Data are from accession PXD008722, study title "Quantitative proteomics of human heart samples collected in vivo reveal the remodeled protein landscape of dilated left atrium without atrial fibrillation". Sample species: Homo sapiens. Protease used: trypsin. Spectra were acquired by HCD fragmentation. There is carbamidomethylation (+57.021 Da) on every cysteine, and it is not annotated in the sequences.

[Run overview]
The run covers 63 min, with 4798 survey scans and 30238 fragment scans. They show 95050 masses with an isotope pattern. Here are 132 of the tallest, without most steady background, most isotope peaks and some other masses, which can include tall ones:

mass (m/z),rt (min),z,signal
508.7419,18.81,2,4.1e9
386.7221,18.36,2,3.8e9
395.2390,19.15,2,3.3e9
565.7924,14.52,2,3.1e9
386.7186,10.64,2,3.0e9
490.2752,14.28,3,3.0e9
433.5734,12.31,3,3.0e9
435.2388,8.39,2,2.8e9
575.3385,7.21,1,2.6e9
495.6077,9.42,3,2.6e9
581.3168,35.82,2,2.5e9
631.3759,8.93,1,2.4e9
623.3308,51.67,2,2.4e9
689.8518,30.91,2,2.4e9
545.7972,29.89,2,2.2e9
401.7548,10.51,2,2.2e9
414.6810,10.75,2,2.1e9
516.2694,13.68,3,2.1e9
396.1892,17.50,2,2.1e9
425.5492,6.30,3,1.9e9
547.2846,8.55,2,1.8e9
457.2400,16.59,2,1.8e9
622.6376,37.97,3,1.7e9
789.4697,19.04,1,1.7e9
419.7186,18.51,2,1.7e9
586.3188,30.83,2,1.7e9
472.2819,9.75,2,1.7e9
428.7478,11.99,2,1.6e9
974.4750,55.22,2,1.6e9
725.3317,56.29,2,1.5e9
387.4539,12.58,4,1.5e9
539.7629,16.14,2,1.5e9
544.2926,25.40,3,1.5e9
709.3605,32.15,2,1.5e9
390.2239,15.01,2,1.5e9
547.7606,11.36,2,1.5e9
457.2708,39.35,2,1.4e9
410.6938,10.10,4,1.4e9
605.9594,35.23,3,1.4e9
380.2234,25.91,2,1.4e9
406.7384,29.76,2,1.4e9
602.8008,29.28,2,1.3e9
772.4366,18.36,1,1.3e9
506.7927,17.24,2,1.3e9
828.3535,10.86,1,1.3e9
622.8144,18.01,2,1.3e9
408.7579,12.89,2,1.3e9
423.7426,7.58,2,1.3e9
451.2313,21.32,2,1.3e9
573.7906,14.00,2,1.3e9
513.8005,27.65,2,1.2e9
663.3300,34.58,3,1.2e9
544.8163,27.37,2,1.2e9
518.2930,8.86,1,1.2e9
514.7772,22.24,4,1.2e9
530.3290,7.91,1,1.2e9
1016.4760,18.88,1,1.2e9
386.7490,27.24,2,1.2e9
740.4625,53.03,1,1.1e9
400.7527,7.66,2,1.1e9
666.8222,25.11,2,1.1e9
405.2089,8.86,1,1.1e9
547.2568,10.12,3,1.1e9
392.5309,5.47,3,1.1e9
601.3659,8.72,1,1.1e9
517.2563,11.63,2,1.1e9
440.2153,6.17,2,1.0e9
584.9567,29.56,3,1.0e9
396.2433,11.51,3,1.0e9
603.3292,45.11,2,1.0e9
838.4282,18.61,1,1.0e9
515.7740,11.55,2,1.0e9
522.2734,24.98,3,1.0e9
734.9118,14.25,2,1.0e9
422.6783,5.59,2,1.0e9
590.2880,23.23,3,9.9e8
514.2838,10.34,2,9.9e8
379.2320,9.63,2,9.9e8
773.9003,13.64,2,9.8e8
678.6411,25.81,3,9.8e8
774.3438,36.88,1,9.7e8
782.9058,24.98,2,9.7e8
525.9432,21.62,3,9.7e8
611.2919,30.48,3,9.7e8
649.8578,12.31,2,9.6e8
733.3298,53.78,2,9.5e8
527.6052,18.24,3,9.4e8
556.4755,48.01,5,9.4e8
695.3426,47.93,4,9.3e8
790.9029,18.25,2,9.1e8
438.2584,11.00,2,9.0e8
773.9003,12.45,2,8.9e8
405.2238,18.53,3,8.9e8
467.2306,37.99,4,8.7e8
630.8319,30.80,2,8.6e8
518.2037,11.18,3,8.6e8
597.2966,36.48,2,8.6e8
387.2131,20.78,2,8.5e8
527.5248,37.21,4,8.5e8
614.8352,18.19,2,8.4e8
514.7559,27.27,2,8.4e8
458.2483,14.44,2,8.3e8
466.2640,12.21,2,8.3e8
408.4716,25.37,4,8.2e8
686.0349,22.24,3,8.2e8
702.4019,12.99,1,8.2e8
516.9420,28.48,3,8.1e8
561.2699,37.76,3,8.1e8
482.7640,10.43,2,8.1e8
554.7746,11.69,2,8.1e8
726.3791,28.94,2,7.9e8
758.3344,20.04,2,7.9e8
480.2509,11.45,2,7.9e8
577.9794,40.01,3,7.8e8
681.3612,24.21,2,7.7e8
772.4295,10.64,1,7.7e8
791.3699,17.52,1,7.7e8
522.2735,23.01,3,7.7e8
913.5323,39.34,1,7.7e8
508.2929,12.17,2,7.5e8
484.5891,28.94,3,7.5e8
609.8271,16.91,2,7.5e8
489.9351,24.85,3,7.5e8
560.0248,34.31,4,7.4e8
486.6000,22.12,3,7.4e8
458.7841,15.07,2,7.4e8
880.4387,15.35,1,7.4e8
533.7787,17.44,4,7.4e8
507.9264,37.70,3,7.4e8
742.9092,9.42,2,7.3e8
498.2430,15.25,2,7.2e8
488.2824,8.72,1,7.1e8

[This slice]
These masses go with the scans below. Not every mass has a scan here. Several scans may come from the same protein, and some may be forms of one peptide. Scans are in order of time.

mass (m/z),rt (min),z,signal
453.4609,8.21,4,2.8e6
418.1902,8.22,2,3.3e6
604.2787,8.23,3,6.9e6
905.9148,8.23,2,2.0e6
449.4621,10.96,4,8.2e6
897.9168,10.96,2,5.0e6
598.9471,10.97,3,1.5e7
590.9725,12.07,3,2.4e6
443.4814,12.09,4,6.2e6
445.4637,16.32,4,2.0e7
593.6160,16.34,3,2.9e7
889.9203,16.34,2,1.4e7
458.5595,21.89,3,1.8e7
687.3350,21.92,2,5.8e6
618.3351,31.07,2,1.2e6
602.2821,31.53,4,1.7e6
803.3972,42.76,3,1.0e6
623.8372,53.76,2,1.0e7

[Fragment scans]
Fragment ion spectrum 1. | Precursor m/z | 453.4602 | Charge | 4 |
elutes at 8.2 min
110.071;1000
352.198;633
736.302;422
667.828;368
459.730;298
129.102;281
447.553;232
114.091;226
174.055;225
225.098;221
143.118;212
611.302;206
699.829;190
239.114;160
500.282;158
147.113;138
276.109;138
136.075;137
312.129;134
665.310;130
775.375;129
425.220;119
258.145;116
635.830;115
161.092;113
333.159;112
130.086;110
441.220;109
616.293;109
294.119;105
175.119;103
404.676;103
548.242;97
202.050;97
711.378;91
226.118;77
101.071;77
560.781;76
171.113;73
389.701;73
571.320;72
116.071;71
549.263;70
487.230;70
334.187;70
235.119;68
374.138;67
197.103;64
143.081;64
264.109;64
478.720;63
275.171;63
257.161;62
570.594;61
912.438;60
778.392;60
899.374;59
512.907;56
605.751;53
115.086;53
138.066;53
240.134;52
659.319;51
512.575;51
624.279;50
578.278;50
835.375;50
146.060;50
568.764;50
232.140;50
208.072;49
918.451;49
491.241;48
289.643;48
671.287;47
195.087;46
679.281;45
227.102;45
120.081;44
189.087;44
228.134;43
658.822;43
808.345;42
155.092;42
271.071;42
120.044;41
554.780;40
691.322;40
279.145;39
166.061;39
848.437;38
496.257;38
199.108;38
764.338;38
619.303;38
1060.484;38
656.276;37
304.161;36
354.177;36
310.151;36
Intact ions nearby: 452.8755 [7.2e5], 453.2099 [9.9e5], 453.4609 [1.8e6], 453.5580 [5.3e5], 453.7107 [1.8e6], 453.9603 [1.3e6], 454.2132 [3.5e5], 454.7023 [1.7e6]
Plausible peptides:
1. TSSHPEM(+15.99)LHGM(+15.99)APQQK - 99%
Matched peaks: 101.071 -> immonium Q | 110.071 -> immonium H | 129.102 -> y1-H2O | 130.086 -> y1-NH3 | 147.113 -> y1 | 161.092 -> a2 | 189.087 -> b2 | 257.161 -> y2-H2O | 258.145 -> y2-NH3 | 275.171 -> y2 | 294.119 -> int. SSH-H2O | 312.129 -> int. SSH | 354.177 -> int. PQQ | 374.138 -> int. PEM(+15.99) | 500.282 -> y4 | 512.575 -> y13^3 | 512.907 -> y13^3 M+1 | 570.594 -> y15^3 | 571.320 -> y5 | 624.279 -> int. PEM(+15.99)LH | 656.276 -> b12^2 | 667.828 -> y12-CH4SO^2 | 691.322 -> y12-NH3^2 | 699.829 -> y12^2 | 711.378 -> y7-CH4SO | 775.375 -> y7 | 848.437 -> y8-CH4SO | 912.438 -> y8

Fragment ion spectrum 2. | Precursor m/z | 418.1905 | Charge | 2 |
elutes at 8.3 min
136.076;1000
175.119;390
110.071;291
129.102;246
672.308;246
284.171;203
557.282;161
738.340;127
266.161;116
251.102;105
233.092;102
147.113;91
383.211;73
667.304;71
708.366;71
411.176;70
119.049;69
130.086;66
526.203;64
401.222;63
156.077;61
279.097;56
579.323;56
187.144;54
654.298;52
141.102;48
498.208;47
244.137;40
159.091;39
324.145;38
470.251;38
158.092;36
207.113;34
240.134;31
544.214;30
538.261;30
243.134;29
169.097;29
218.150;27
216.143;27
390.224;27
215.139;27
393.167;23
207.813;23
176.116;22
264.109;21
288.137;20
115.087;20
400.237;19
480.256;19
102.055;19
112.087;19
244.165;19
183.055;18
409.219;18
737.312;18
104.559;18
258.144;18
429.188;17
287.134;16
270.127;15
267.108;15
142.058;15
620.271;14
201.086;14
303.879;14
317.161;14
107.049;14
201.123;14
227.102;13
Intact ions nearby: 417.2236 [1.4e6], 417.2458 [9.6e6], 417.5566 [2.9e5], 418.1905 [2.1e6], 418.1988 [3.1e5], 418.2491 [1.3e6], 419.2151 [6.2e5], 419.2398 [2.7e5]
Plausible peptides:
1. YDSTHGR - 30%
Matched peaks: 110.071 -> immonium H | 112.087 -> immonium R-NH3 | 136.076 -> immonium Y | 158.092 -> y1-NH3 | 175.119 -> y1 | 251.102 -> a2 | 279.097 -> b2 | 470.251 -> y4 | 557.282 -> y5 | 654.298 -> y6-H2O | 672.308 -> y6

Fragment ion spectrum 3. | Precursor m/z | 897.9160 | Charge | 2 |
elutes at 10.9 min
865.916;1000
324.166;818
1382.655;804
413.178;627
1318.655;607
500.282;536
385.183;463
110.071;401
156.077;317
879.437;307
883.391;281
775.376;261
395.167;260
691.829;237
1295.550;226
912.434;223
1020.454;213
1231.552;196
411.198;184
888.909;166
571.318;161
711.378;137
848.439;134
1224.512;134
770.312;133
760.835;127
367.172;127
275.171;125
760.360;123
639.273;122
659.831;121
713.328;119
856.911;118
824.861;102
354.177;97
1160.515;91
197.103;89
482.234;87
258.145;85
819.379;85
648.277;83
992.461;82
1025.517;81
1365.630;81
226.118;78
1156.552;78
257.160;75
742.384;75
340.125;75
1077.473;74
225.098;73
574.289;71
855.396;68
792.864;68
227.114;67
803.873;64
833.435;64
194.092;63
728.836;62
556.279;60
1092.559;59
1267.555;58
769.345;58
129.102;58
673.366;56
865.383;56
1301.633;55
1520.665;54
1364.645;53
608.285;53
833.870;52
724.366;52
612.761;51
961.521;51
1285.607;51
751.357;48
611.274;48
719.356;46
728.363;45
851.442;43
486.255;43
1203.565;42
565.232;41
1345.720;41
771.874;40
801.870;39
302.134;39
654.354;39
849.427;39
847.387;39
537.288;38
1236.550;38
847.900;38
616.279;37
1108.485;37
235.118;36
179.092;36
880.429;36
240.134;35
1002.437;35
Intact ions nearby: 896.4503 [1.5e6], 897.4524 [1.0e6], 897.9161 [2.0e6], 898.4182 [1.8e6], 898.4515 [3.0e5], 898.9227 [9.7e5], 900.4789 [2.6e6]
Compared with scan 1, this peptide measures about 15.99 Da lighter. Recurring here: scan 1's y2, y4, y5, y7 and y8. Shifted by that mass, divided by the ion's charge: scan 1's b12^2 to 648.277, y12^2 to 691.829.
Plausible peptides:
1. TSSHPEMLHGM(+15.99)APQQK - 99%
Matched peaks: 110.071 -> immonium H | 129.102 -> y1-H2O | 197.103 -> int. SH-CO | 225.098 -> int. SH | 226.118 -> int. PQ | 235.118 -> int. HP | 257.160 -> y2-H2O | 258.145 -> y2-NH3 | 275.171 -> y2 | 354.177 -> int. PQQ | 385.183 -> a4 | 395.167 -> b4-H2O | 413.178 -> b4 | 500.282 -> y4 | 571.318 -> y5 | 608.285 -> int. PEMLH | 611.274 -> a6 | 612.761 -> b11^2 | 639.273 -> b6 | 648.277 -> b12^2 | 654.354 -> y6-CH4SO | 659.831 -> y12-CH4SO^2 | 691.829 -> y12^2 | 711.378 -> y7-CH4SO | 728.363 -> y13-CH4SO^2 | 751.357 -> y13-H2O^2 | 760.360 -> y13^2 | 760.835 -> b14^2 | 770.312 -> b7 | 771.874 -> y14-CH4SO^2 | 775.376 -> y7 | 803.873 -> y14^2 | 824.861 -> b15^2 | 847.387 -> y15^2 | 848.439 -> y8-CH4SO | 855.396 -> a8 | 865.383 -> b8-H2O | 865.916 -> prec-CH4SO^2 | 883.391 -> b8 | 888.909 -> prec-H2O^2 | 912.434 -> y8 | 961.521 -> y9-CH4SO | 992.461 -> a9 | 1002.437 -> b9-H2O | 1020.454 -> b9 | 1025.517 -> y9 | 1077.473 -> b10 | 1092.559 -> y10-CH4SO | 1156.552 -> y10 | 1160.515 -> b11-CH4SO | 1224.512 -> b11 | 1231.552 -> b12-CH4SO | 1267.555 -> a12 | 1285.607 -> y11 | 1295.550 -> b12 | 1318.655 -> y12-CH4SO | 1364.645 -> y12-H2O | 1365.630 -> y12-NH3 | 1382.655 -> y12 | 1520.665 -> b14

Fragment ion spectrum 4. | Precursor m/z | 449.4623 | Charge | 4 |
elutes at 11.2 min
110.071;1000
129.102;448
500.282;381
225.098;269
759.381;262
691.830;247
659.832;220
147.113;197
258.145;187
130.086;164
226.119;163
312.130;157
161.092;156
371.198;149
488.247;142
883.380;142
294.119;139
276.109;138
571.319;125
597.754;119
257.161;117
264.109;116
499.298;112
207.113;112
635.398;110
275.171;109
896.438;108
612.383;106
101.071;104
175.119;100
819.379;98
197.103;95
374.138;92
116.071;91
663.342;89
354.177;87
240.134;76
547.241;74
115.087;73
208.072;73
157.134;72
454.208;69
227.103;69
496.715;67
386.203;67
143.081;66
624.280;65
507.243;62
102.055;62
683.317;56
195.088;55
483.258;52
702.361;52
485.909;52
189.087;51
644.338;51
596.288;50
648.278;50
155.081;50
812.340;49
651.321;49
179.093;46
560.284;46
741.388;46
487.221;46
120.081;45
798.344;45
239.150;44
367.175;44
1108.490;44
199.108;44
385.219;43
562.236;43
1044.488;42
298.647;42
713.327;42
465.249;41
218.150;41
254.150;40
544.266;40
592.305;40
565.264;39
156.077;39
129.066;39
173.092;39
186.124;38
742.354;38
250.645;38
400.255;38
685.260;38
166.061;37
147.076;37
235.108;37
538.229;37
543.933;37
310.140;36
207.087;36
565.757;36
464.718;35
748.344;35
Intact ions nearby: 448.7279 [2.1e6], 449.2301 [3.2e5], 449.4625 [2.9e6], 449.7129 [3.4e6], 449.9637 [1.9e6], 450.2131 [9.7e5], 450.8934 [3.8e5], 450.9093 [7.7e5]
The same neutral mass as scan 3, in a different charge state and at about the same time. A modification may sit on another residue here, which would move the fragments between the two sites. Shared peaks include scan 3's b12^2, y2, y4, y5 and y12^2.
Plausible peptides:
1. TSSHPEM(+15.99)LHGMAPQQK - 99%
Matched peaks: 101.071 -> immonium Q | 102.055 -> immonium E | 110.071 -> immonium H | 129.102 -> y1-H2O | 130.086 -> y1-NH3 | 147.113 -> y1 | 161.092 -> a2 | 189.087 -> b2 | 250.645 -> y4^2 | 257.161 -> y2-H2O | 258.145 -> y2-NH3 | 275.171 -> y2 | 294.119 -> int. SSH-H2O | 312.130 -> int. SSH | 354.177 -> int. PQQ | 374.138 -> int. PEM(+15.99) | 385.219 -> y3-H2O | 386.203 -> y3-NH3 | 483.258 -> y4-NH3 | 487.221 -> int. PEM(+15.99)L | 500.282 -> y4 | 507.243 -> y13^3 | 538.229 -> b10-H2O^2 | 547.241 -> b10^2 | 565.264 -> y15^3 | 571.319 -> y5 | 624.280 -> int. PEM(+15.99)LH | 648.278 -> b12^2 | 659.832 -> y12-CH4SO^2 | 683.317 -> y12-NH3^2 | 691.830 -> y12^2 | 702.361 -> y6 | 742.354 -> y7-NH3 | 759.381 -> y7 | 896.438 -> y8

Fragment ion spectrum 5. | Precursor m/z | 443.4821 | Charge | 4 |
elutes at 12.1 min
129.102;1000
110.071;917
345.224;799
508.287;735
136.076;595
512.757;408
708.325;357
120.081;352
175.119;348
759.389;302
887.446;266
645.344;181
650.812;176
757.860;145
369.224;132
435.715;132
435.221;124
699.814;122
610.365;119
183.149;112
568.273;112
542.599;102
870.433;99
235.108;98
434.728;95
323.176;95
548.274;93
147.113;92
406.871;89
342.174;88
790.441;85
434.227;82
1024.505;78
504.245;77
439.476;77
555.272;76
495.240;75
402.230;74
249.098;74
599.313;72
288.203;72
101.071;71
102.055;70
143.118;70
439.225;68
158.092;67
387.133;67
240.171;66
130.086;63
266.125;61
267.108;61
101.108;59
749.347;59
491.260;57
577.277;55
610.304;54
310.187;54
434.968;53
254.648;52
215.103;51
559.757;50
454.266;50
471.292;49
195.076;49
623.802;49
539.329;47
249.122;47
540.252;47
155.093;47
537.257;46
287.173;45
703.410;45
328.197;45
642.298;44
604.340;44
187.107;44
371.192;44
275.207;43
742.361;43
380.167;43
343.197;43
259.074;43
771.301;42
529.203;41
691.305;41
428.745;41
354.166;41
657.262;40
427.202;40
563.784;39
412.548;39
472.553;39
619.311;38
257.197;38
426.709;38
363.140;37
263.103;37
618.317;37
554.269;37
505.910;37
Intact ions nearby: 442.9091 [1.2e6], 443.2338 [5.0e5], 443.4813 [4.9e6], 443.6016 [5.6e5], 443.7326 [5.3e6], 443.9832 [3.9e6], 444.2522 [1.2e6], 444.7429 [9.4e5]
Plausible peptides:
1. KKVDFEHQNHYGIR - 99%
Matched peaks: 101.071 -> immonium Q | 101.108 -> a1 | 102.055 -> immonium E | 110.071 -> immonium H | 120.081 -> immonium F | 129.102 -> b2^2 | 136.076 -> immonium Y | 158.092 -> y1-NH3 | 175.119 -> y1 | 187.107 -> int. VD-CO | 215.103 -> int. VD | 235.108 -> int. DF-CO | 240.171 -> b2-NH3 | 249.098 -> int. EH-H2O | 254.648 -> y4^2 | 257.197 -> b2 | 263.103 -> int. DF | 266.125 -> int. HQ | 267.108 -> int. EH | 288.203 -> y2 | 323.176 -> y5^2 | 328.197 -> y3-NH3 | 342.174 -> y8^3 | 343.197 -> int. KVD | 345.224 -> y3 | 380.167 -> int. HQN | 435.715 -> y7-NH3^2 | 439.225 -> prec-NH3^4 | 439.476 -> prec-NH3^4 M+1 | 454.266 -> b4-NH3 | 471.292 -> b4 | 472.553 -> y11^3 | 491.260 -> y4-NH3 | 495.240 -> b12^3 | 504.245 -> y8-NH3^2 | 508.287 -> y4 | 512.757 -> y8^2 | 529.203 -> int. DFEH | 548.274 -> y13^3 | 555.272 -> b9-NH3^2 | 563.784 -> b9^2 | 568.273 -> y9-H2O^2 | 577.277 -> y9^2 | 623.802 -> b10-NH3^2 | 642.298 -> y10-NH3^2 | 645.344 -> y5 | 650.812 -> y10^2 | 699.814 -> y11-NH3^2 | 708.325 -> y11^2 | 742.361 -> b12^2 | 749.347 -> y12-NH3^2 | 757.860 -> y12^2 | 759.389 -> y6 | 887.446 -> y7 | 1024.505 -> y8

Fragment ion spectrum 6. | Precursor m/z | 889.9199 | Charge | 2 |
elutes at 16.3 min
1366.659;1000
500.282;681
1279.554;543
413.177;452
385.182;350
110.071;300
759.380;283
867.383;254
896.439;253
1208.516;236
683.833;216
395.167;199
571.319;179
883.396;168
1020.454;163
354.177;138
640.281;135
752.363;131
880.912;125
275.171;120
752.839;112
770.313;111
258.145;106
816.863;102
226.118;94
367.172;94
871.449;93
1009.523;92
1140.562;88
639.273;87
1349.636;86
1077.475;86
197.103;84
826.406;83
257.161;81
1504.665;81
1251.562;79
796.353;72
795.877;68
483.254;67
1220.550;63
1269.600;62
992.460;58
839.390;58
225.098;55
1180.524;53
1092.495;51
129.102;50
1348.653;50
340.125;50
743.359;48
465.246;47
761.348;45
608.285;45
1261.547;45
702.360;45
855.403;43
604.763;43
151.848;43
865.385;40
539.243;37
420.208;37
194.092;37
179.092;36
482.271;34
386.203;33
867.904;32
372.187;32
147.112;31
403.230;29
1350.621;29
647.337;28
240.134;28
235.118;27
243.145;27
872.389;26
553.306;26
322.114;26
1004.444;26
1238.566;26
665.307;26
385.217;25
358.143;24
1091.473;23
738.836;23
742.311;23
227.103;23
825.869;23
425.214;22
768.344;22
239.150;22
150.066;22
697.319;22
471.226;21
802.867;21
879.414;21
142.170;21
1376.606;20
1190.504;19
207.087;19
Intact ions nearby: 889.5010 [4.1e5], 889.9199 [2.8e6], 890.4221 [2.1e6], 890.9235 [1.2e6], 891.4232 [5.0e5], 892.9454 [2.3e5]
Relative to scan 3, the neutral mass is about 15.99 Da lighter. Shared peaks include that scan's b6, b7, b8, b9, b10, y2, y4 and y5. Moved by the same mass, divided by the ion's charge: that scan's b11 to 1208.516, b11^2 to 604.763, b12 to 1279.554, b12^2 to 640.281, b14 to 1504.665.
Plausible peptides:
1. TSSHPEMLHGMAPQQK - 99%
Matched peaks: 110.071 -> immonium H | 129.102 -> y1-H2O | 147.112 -> y1 | 197.103 -> int. SH-CO | 207.087 -> int. SH-H2O | 225.098 -> int. SH | 226.118 -> int. PQ | 227.103 -> int. PE | 235.118 -> int. HP | 257.161 -> y2-H2O | 258.145 -> y2-NH3 | 275.171 -> y2 | 354.177 -> int. PQQ | 358.143 -> int. PEM | 385.182 -> a4 | 385.217 -> y3-H2O | 386.203 -> y3-NH3 | 395.167 -> b4-H2O | 403.230 -> y3 | 413.177 -> b4 | 425.214 -> int. APQQ | 471.226 -> int. PEML | 482.271 -> y4-H2O | 483.254 -> y4-NH3 | 500.282 -> y4 | 539.243 -> b10^2 | 571.319 -> y5 | 604.763 -> b11^2 | 608.285 -> int. PEMLH | 639.273 -> b6 | 640.281 -> b12^2 | 665.307 -> int. PEMLHG | 683.833 -> y12^2 | 702.360 -> y6 | 743.359 -> y13-H2O^2 | 752.363 -> y13^2 | 752.839 -> b14^2 | 759.380 -> y7 | 770.313 -> b7 | 795.877 -> y14^2 | 816.863 -> b15^2 | 839.390 -> y15^2 | 855.403 -> a8 | 865.385 -> b8-H2O | 879.414 -> y8-NH3 | 880.912 -> prec-H2O^2 | 883.396 -> b8 | 896.439 -> y8 | 992.460 -> a9 | 1009.523 -> y9 | 1020.454 -> b9 | 1077.475 -> b10 | 1140.562 -> y10 | 1180.524 -> a11 | 1190.504 -> b11-H2O | 1208.516 -> b11 | 1251.562 -> a12 | 1261.547 -> b12-H2O | 1269.600 -> y11 | 1279.554 -> b12 | 1348.653 -> y12-H2O | 1349.636 -> y12-NH3 | 1366.659 -> y12 | 1376.606 -> b13 | 1504.665 -> b14

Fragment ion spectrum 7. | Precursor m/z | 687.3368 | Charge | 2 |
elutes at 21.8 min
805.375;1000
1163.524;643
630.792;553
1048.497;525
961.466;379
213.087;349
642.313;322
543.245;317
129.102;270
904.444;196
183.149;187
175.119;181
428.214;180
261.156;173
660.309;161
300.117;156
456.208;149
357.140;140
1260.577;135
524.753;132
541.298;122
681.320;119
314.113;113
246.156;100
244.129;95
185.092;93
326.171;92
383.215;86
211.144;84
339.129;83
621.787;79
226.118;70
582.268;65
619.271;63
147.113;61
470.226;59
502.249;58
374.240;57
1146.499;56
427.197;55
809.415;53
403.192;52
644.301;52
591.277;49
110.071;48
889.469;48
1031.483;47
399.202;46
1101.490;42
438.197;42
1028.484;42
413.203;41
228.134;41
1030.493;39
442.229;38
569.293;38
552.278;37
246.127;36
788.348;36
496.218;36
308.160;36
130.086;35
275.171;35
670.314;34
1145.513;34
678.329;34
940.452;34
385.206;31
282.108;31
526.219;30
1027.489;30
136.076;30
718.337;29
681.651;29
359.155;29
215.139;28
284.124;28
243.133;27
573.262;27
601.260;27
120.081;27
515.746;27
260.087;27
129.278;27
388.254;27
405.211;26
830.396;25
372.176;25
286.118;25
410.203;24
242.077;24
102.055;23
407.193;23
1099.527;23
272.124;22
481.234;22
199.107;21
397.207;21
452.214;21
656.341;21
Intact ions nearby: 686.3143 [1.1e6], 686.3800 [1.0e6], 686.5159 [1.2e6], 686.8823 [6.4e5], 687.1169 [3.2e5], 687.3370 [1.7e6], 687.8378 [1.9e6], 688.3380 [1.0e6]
Plausible peptides:
1. LPDSGVYVCHAR - 99%
Matched peaks: 110.071 -> immonium H | 136.076 -> immonium Y | 175.119 -> y1 | 183.149 -> a2 | 185.092 -> int. PD-CO | 211.144 -> b2 | 213.087 -> int. PD | 226.118 -> int. SGV-H2O | 242.077 -> int. DSG-H2O | 244.129 -> int. SGV | 246.156 -> y2 | 260.087 -> int. DSG | 282.108 -> int. PDS-H2O | 300.117 -> int. PDS | 308.160 -> b3-H2O | 326.171 -> b3 | 357.140 -> int. PDSG | 359.155 -> int. DSGV | 383.215 -> y3 | 385.206 -> a4 | 403.192 -> y6^2 | 407.193 -> int. SGVY | 413.203 -> b4 | 442.229 -> a5 | 452.214 -> b5-H2O | 456.208 -> int. PDSGV | 470.226 -> b5 | 481.234 -> y8^2 | 515.746 -> y9-H2O^2 | 524.753 -> y9^2 | 526.219 -> y4-NH3 | 541.298 -> a6 | 543.245 -> y4 | 569.293 -> b6 | 573.262 -> y10-H2O^2 | 582.268 -> y10^2 | 591.277 -> b11-H2O^2 | 619.271 -> int. PDSGVY | 621.787 -> y11-H2O^2 | 630.792 -> y11^2 | 642.313 -> y5 | 678.329 -> prec-H2O^2 | 788.348 -> y6-NH3 | 805.375 -> y6 | 904.444 -> y7 | 961.466 -> y8 | 1030.493 -> y9-H2O | 1048.497 -> y9 | 1145.513 -> y10-H2O | 1146.499 -> y10-NH3 | 1163.524 -> y10 | 1260.577 -> y11

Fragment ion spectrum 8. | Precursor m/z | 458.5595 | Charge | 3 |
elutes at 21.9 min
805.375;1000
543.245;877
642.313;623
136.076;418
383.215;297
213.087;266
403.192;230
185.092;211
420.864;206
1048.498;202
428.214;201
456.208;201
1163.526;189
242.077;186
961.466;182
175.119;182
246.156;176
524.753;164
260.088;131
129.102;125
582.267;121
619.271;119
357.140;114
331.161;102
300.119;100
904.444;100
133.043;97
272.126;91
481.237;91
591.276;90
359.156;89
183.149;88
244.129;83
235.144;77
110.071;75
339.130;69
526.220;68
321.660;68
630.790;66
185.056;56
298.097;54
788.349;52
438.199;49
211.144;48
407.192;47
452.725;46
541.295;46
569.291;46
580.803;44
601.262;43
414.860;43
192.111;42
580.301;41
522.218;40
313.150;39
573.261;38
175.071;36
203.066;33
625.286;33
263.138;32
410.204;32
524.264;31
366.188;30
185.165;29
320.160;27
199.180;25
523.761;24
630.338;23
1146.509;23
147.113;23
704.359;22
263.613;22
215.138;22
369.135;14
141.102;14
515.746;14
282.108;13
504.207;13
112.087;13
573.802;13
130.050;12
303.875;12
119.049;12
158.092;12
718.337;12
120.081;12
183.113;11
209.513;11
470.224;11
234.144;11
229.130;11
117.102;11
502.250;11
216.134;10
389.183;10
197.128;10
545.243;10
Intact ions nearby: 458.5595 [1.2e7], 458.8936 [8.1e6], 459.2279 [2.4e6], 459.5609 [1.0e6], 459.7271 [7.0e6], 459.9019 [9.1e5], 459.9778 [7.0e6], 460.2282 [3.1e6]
Same neutral mass as scan 7, in a different charge state and at about the same time. The peaks in common include scan 7's y7, y8, y8^2, y9, y9^2, y10, y10^2 and y11^2.
Plausible peptides:
1. LPDSGVYVCHAR - 99%
Matched peaks: 110.071 -> immonium H | 112.087 -> immonium R-NH3 | 133.043 -> immonium C(cam) | 136.076 -> immonium Y | 158.092 -> y1-NH3 | 175.071 -> int. DS-CO | 175.119 -> y1 | 183.149 -> a2 | 185.056 -> int. DS-H2O | 185.092 -> int. PD-CO | 192.111 -> y3^2 | 203.066 -> int. DS | 211.144 -> b2 | 213.087 -> int. PD | 229.130 -> y2-NH3 | 235.144 -> int. VY-CO | 242.077 -> int. DSG-H2O | 244.129 -> int. SGV | 246.156 -> y2 | 260.088 -> int. DSG | 263.138 -> int. VY | 263.613 -> y4-NH3^2 | 272.126 -> y4^2 | 282.108 -> int. PDS-H2O | 298.097 -> int. CH | 300.119 -> int. PDS | 313.150 -> y5-NH3^2 | 320.160 -> int. GVY | 321.660 -> y5^2 | 357.140 -> int. PDSG | 359.156 -> int. DSGV | 366.188 -> y3-NH3 | 369.135 -> int. CHA | 383.215 -> y3 | 403.192 -> y6^2 | 407.192 -> int. SGVY | 420.864 -> y11^3 | 452.725 -> y7^2 | 456.208 -> int. PDSGV | 470.224 -> b5 | 481.237 -> y8^2 | 515.746 -> y9-H2O^2 | 524.753 -> y9^2 | 526.220 -> y4-NH3 | 541.295 -> a6 | 543.245 -> y4 | 569.291 -> b6 | 573.261 -> y10-H2O^2 | 582.267 -> y10^2 | 591.276 -> b11-H2O^2 | 619.271 -> int. PDSGVY | 625.286 -> y5-NH3 | 630.790 -> y11^2 | 642.313 -> y5 | 788.349 -> y6-NH3 | 805.375 -> y6 | 904.444 -> y7 | 961.466 -> y8 | 1048.498 -> y9 | 1163.526 -> y10

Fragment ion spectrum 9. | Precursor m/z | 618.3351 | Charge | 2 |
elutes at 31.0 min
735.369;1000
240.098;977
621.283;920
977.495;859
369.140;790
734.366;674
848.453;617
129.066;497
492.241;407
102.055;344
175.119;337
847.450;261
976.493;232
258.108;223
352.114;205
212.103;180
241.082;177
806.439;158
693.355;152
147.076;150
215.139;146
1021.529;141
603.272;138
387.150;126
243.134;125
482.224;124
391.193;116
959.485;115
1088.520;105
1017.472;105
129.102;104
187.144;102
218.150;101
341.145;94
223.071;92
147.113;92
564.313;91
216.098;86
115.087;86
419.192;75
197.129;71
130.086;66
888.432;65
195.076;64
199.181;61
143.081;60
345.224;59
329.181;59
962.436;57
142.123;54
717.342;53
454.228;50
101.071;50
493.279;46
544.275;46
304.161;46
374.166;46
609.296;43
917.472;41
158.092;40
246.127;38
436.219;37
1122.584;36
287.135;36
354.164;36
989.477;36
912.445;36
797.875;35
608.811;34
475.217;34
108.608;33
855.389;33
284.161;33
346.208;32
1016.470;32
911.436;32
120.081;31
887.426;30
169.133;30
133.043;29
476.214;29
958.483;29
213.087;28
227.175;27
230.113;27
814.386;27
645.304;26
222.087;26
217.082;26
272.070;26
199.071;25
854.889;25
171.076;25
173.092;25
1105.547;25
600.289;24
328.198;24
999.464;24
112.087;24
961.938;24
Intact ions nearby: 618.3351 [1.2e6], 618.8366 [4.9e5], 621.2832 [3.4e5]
Plausible peptides:
1. LTSQLEAFQAK - 90%
Matched peaks: 101.071 -> immonium Q | 102.055 -> immonium E | 120.081 -> immonium F | 129.102 -> y1-H2O | 130.086 -> y1-NH3 | 147.113 -> y1 | 187.144 -> a2 | 197.129 -> b2-H2O | 215.139 -> b2 | 218.150 -> y2 | 284.161 -> b3-H2O | 328.198 -> y3-H2O | 329.181 -> y3-NH3 | 346.208 -> y3 | 493.279 -> y4 | 564.313 -> y5 | 693.355 -> y6 | 806.439 -> y7 | 917.472 -> y8-NH3 | 1021.529 -> y9 | 1105.547 -> y10-NH3 | 1122.584 -> y10

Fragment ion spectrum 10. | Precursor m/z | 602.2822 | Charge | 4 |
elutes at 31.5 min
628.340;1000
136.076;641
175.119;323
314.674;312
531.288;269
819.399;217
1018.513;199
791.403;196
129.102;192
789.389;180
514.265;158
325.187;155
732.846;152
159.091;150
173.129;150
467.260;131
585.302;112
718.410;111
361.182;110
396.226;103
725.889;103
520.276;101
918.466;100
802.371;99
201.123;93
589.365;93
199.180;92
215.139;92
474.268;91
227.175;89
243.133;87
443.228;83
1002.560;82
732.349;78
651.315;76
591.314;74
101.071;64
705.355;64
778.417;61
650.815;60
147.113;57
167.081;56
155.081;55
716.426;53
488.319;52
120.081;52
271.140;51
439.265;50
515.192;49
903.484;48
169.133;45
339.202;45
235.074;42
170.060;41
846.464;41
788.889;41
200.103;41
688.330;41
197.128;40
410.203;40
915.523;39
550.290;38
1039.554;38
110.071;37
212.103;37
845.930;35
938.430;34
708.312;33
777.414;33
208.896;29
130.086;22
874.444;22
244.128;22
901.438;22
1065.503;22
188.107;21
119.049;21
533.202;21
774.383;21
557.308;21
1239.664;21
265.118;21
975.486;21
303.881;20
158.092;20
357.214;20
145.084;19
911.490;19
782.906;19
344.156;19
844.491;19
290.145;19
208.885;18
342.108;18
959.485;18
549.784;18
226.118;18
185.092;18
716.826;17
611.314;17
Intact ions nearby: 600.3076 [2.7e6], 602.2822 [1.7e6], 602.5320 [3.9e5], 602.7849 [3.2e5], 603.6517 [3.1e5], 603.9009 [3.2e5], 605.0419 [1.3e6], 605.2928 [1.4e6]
Plausible peptides:
1. KDLYANNVM(+15.99)SGGTTM(+15.99)YPGIADR - 99%
Matched peaks: 136.076 -> immonium Y | 155.081 -> int. PG | 158.092 -> y1-NH3 | 175.119 -> y1 | 226.118 -> b2-H2O | 235.074 -> int. M(+15.99)S | 244.128 -> b2 | 290.145 -> y2 | 314.674 -> y6^2 | 339.202 -> b3-H2O | 344.156 -> y3-NH3 | 357.214 -> b3 | 361.182 -> y3 | 410.203 -> b7^2 | 474.268 -> y4 | 514.265 -> y5-NH3 | 520.276 -> b4 | 531.288 -> y5 | 591.314 -> b5 | 611.314 -> y6-NH3 | 628.340 -> y6 | 688.330 -> b6-NH3 | 705.355 -> b6 | 774.383 -> y7-NH3 | 791.403 -> y7 | 802.371 -> b7-NH3 | 819.399 -> b7 | 874.444 -> y8-CH4SO | 901.438 -> b8-NH3 | 918.466 -> b8 | 938.430 -> y8 | 975.486 -> y9-CH4SO | 1065.503 -> b9

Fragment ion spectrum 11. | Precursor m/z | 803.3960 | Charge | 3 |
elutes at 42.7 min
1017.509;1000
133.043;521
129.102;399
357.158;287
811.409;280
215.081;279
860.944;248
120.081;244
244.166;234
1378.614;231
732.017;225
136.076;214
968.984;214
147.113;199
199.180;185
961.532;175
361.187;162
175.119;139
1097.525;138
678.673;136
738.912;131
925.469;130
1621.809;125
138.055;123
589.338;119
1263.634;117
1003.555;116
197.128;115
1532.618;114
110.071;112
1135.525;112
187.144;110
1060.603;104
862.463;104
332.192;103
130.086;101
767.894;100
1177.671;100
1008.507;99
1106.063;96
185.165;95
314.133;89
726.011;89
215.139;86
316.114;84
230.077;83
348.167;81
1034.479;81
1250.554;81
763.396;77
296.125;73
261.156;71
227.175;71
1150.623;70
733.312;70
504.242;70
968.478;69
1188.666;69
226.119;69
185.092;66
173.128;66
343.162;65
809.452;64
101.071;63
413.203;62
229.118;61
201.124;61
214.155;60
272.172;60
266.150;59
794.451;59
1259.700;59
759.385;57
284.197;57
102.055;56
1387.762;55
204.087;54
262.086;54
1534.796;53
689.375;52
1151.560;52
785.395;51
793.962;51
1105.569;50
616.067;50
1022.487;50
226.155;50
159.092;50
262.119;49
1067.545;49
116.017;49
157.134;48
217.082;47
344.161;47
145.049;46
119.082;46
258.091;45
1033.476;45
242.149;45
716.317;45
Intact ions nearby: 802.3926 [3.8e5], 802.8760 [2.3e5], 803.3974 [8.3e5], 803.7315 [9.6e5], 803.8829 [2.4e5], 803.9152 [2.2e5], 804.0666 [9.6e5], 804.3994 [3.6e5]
Plausible peptides:
1. LTCPSEVSGTILQEREFEANK - 99%
Matched peaks: 101.071 -> immonium Q | 102.055 -> immonium E | 120.081 -> immonium F | 129.102 -> y1-H2O | 130.086 -> y1-NH3 | 133.043 -> immonium C(cam) | 147.113 -> y1 | 187.144 -> a2 | 197.128 -> b2-H2O | 215.139 -> b2 | 261.156 -> y2 | 296.125 -> int. PSE-H2O | 314.133 -> int. PSE | 332.192 -> y3 | 357.158 -> b3-H2O | 413.203 -> int. PSEV | 678.673 -> y18^3 | 732.017 -> y19^3 | 759.385 -> y13-NH3^2 | 767.894 -> y13^2 | 811.409 -> y14^2 | 860.944 -> y15^2 | 925.469 -> y16^2 | 968.984 -> y17^2 | 1008.507 -> y18-H2O^2 | 1017.509 -> y18^2 | 1022.487 -> y8 | 1097.525 -> y19^2 | 1263.634 -> y10 | 1534.796 -> y13 | 1621.809 -> y14

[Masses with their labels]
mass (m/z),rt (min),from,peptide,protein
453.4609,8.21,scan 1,TSSHPEM(+15.99)LHGM(+15.99)APQQK,MLIP
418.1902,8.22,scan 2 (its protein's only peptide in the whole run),YDSTHGR (only a guess),"GAPDHS, if the peptide is right (rests on one peptide)"
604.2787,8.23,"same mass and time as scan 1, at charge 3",TSSHPEM(+15.99)LHGM(+15.99)APQQK,MLIP
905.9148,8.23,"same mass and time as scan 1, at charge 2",TSSHPEM(+15.99)LHGM(+15.99)APQQK,MLIP
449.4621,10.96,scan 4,TSSHPEM(+15.99)LHGMAPQQK,MLIP
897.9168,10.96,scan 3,TSSHPEMLHGM(+15.99)APQQK,MLIP
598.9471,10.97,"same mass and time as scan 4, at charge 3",TSSHPEM(+15.99)LHGMAPQQK,MLIP
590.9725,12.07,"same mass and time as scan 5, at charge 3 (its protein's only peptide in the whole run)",KKVDFEHQNHYGIR,CDH19 (rests on one peptide)
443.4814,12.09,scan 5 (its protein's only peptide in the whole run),KKVDFEHQNHYGIR,CDH19 (rests on one peptide)
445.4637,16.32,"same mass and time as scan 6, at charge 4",TSSHPEMLHGMAPQQK,MLIP
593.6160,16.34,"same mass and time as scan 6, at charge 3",TSSHPEMLHGMAPQQK,MLIP
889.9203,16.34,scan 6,TSSHPEMLHGMAPQQK,MLIP
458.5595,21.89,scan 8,LPDSGVYVCHAR,OBSL1
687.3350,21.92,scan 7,LPDSGVYVCHAR,OBSL1
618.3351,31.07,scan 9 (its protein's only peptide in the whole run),LTSQLEAFQAK,CCDC69 (rests on one peptide)
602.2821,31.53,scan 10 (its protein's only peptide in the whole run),KDLYANNVM(+15.99)SGGTTM(+15.99)YPGIADR,ACTA1 (rests on one peptide)
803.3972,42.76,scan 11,LTCPSEVSGTILQEREFEANK,MLIP
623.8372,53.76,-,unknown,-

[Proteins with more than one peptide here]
- Scans 1, 3, 4, 6 and 11: 2 peptides of Muscular LMNA-interacting protein (MLIP, Q5VWP3). These scans cover residues 106-126 and 197-212 of its 993 residues.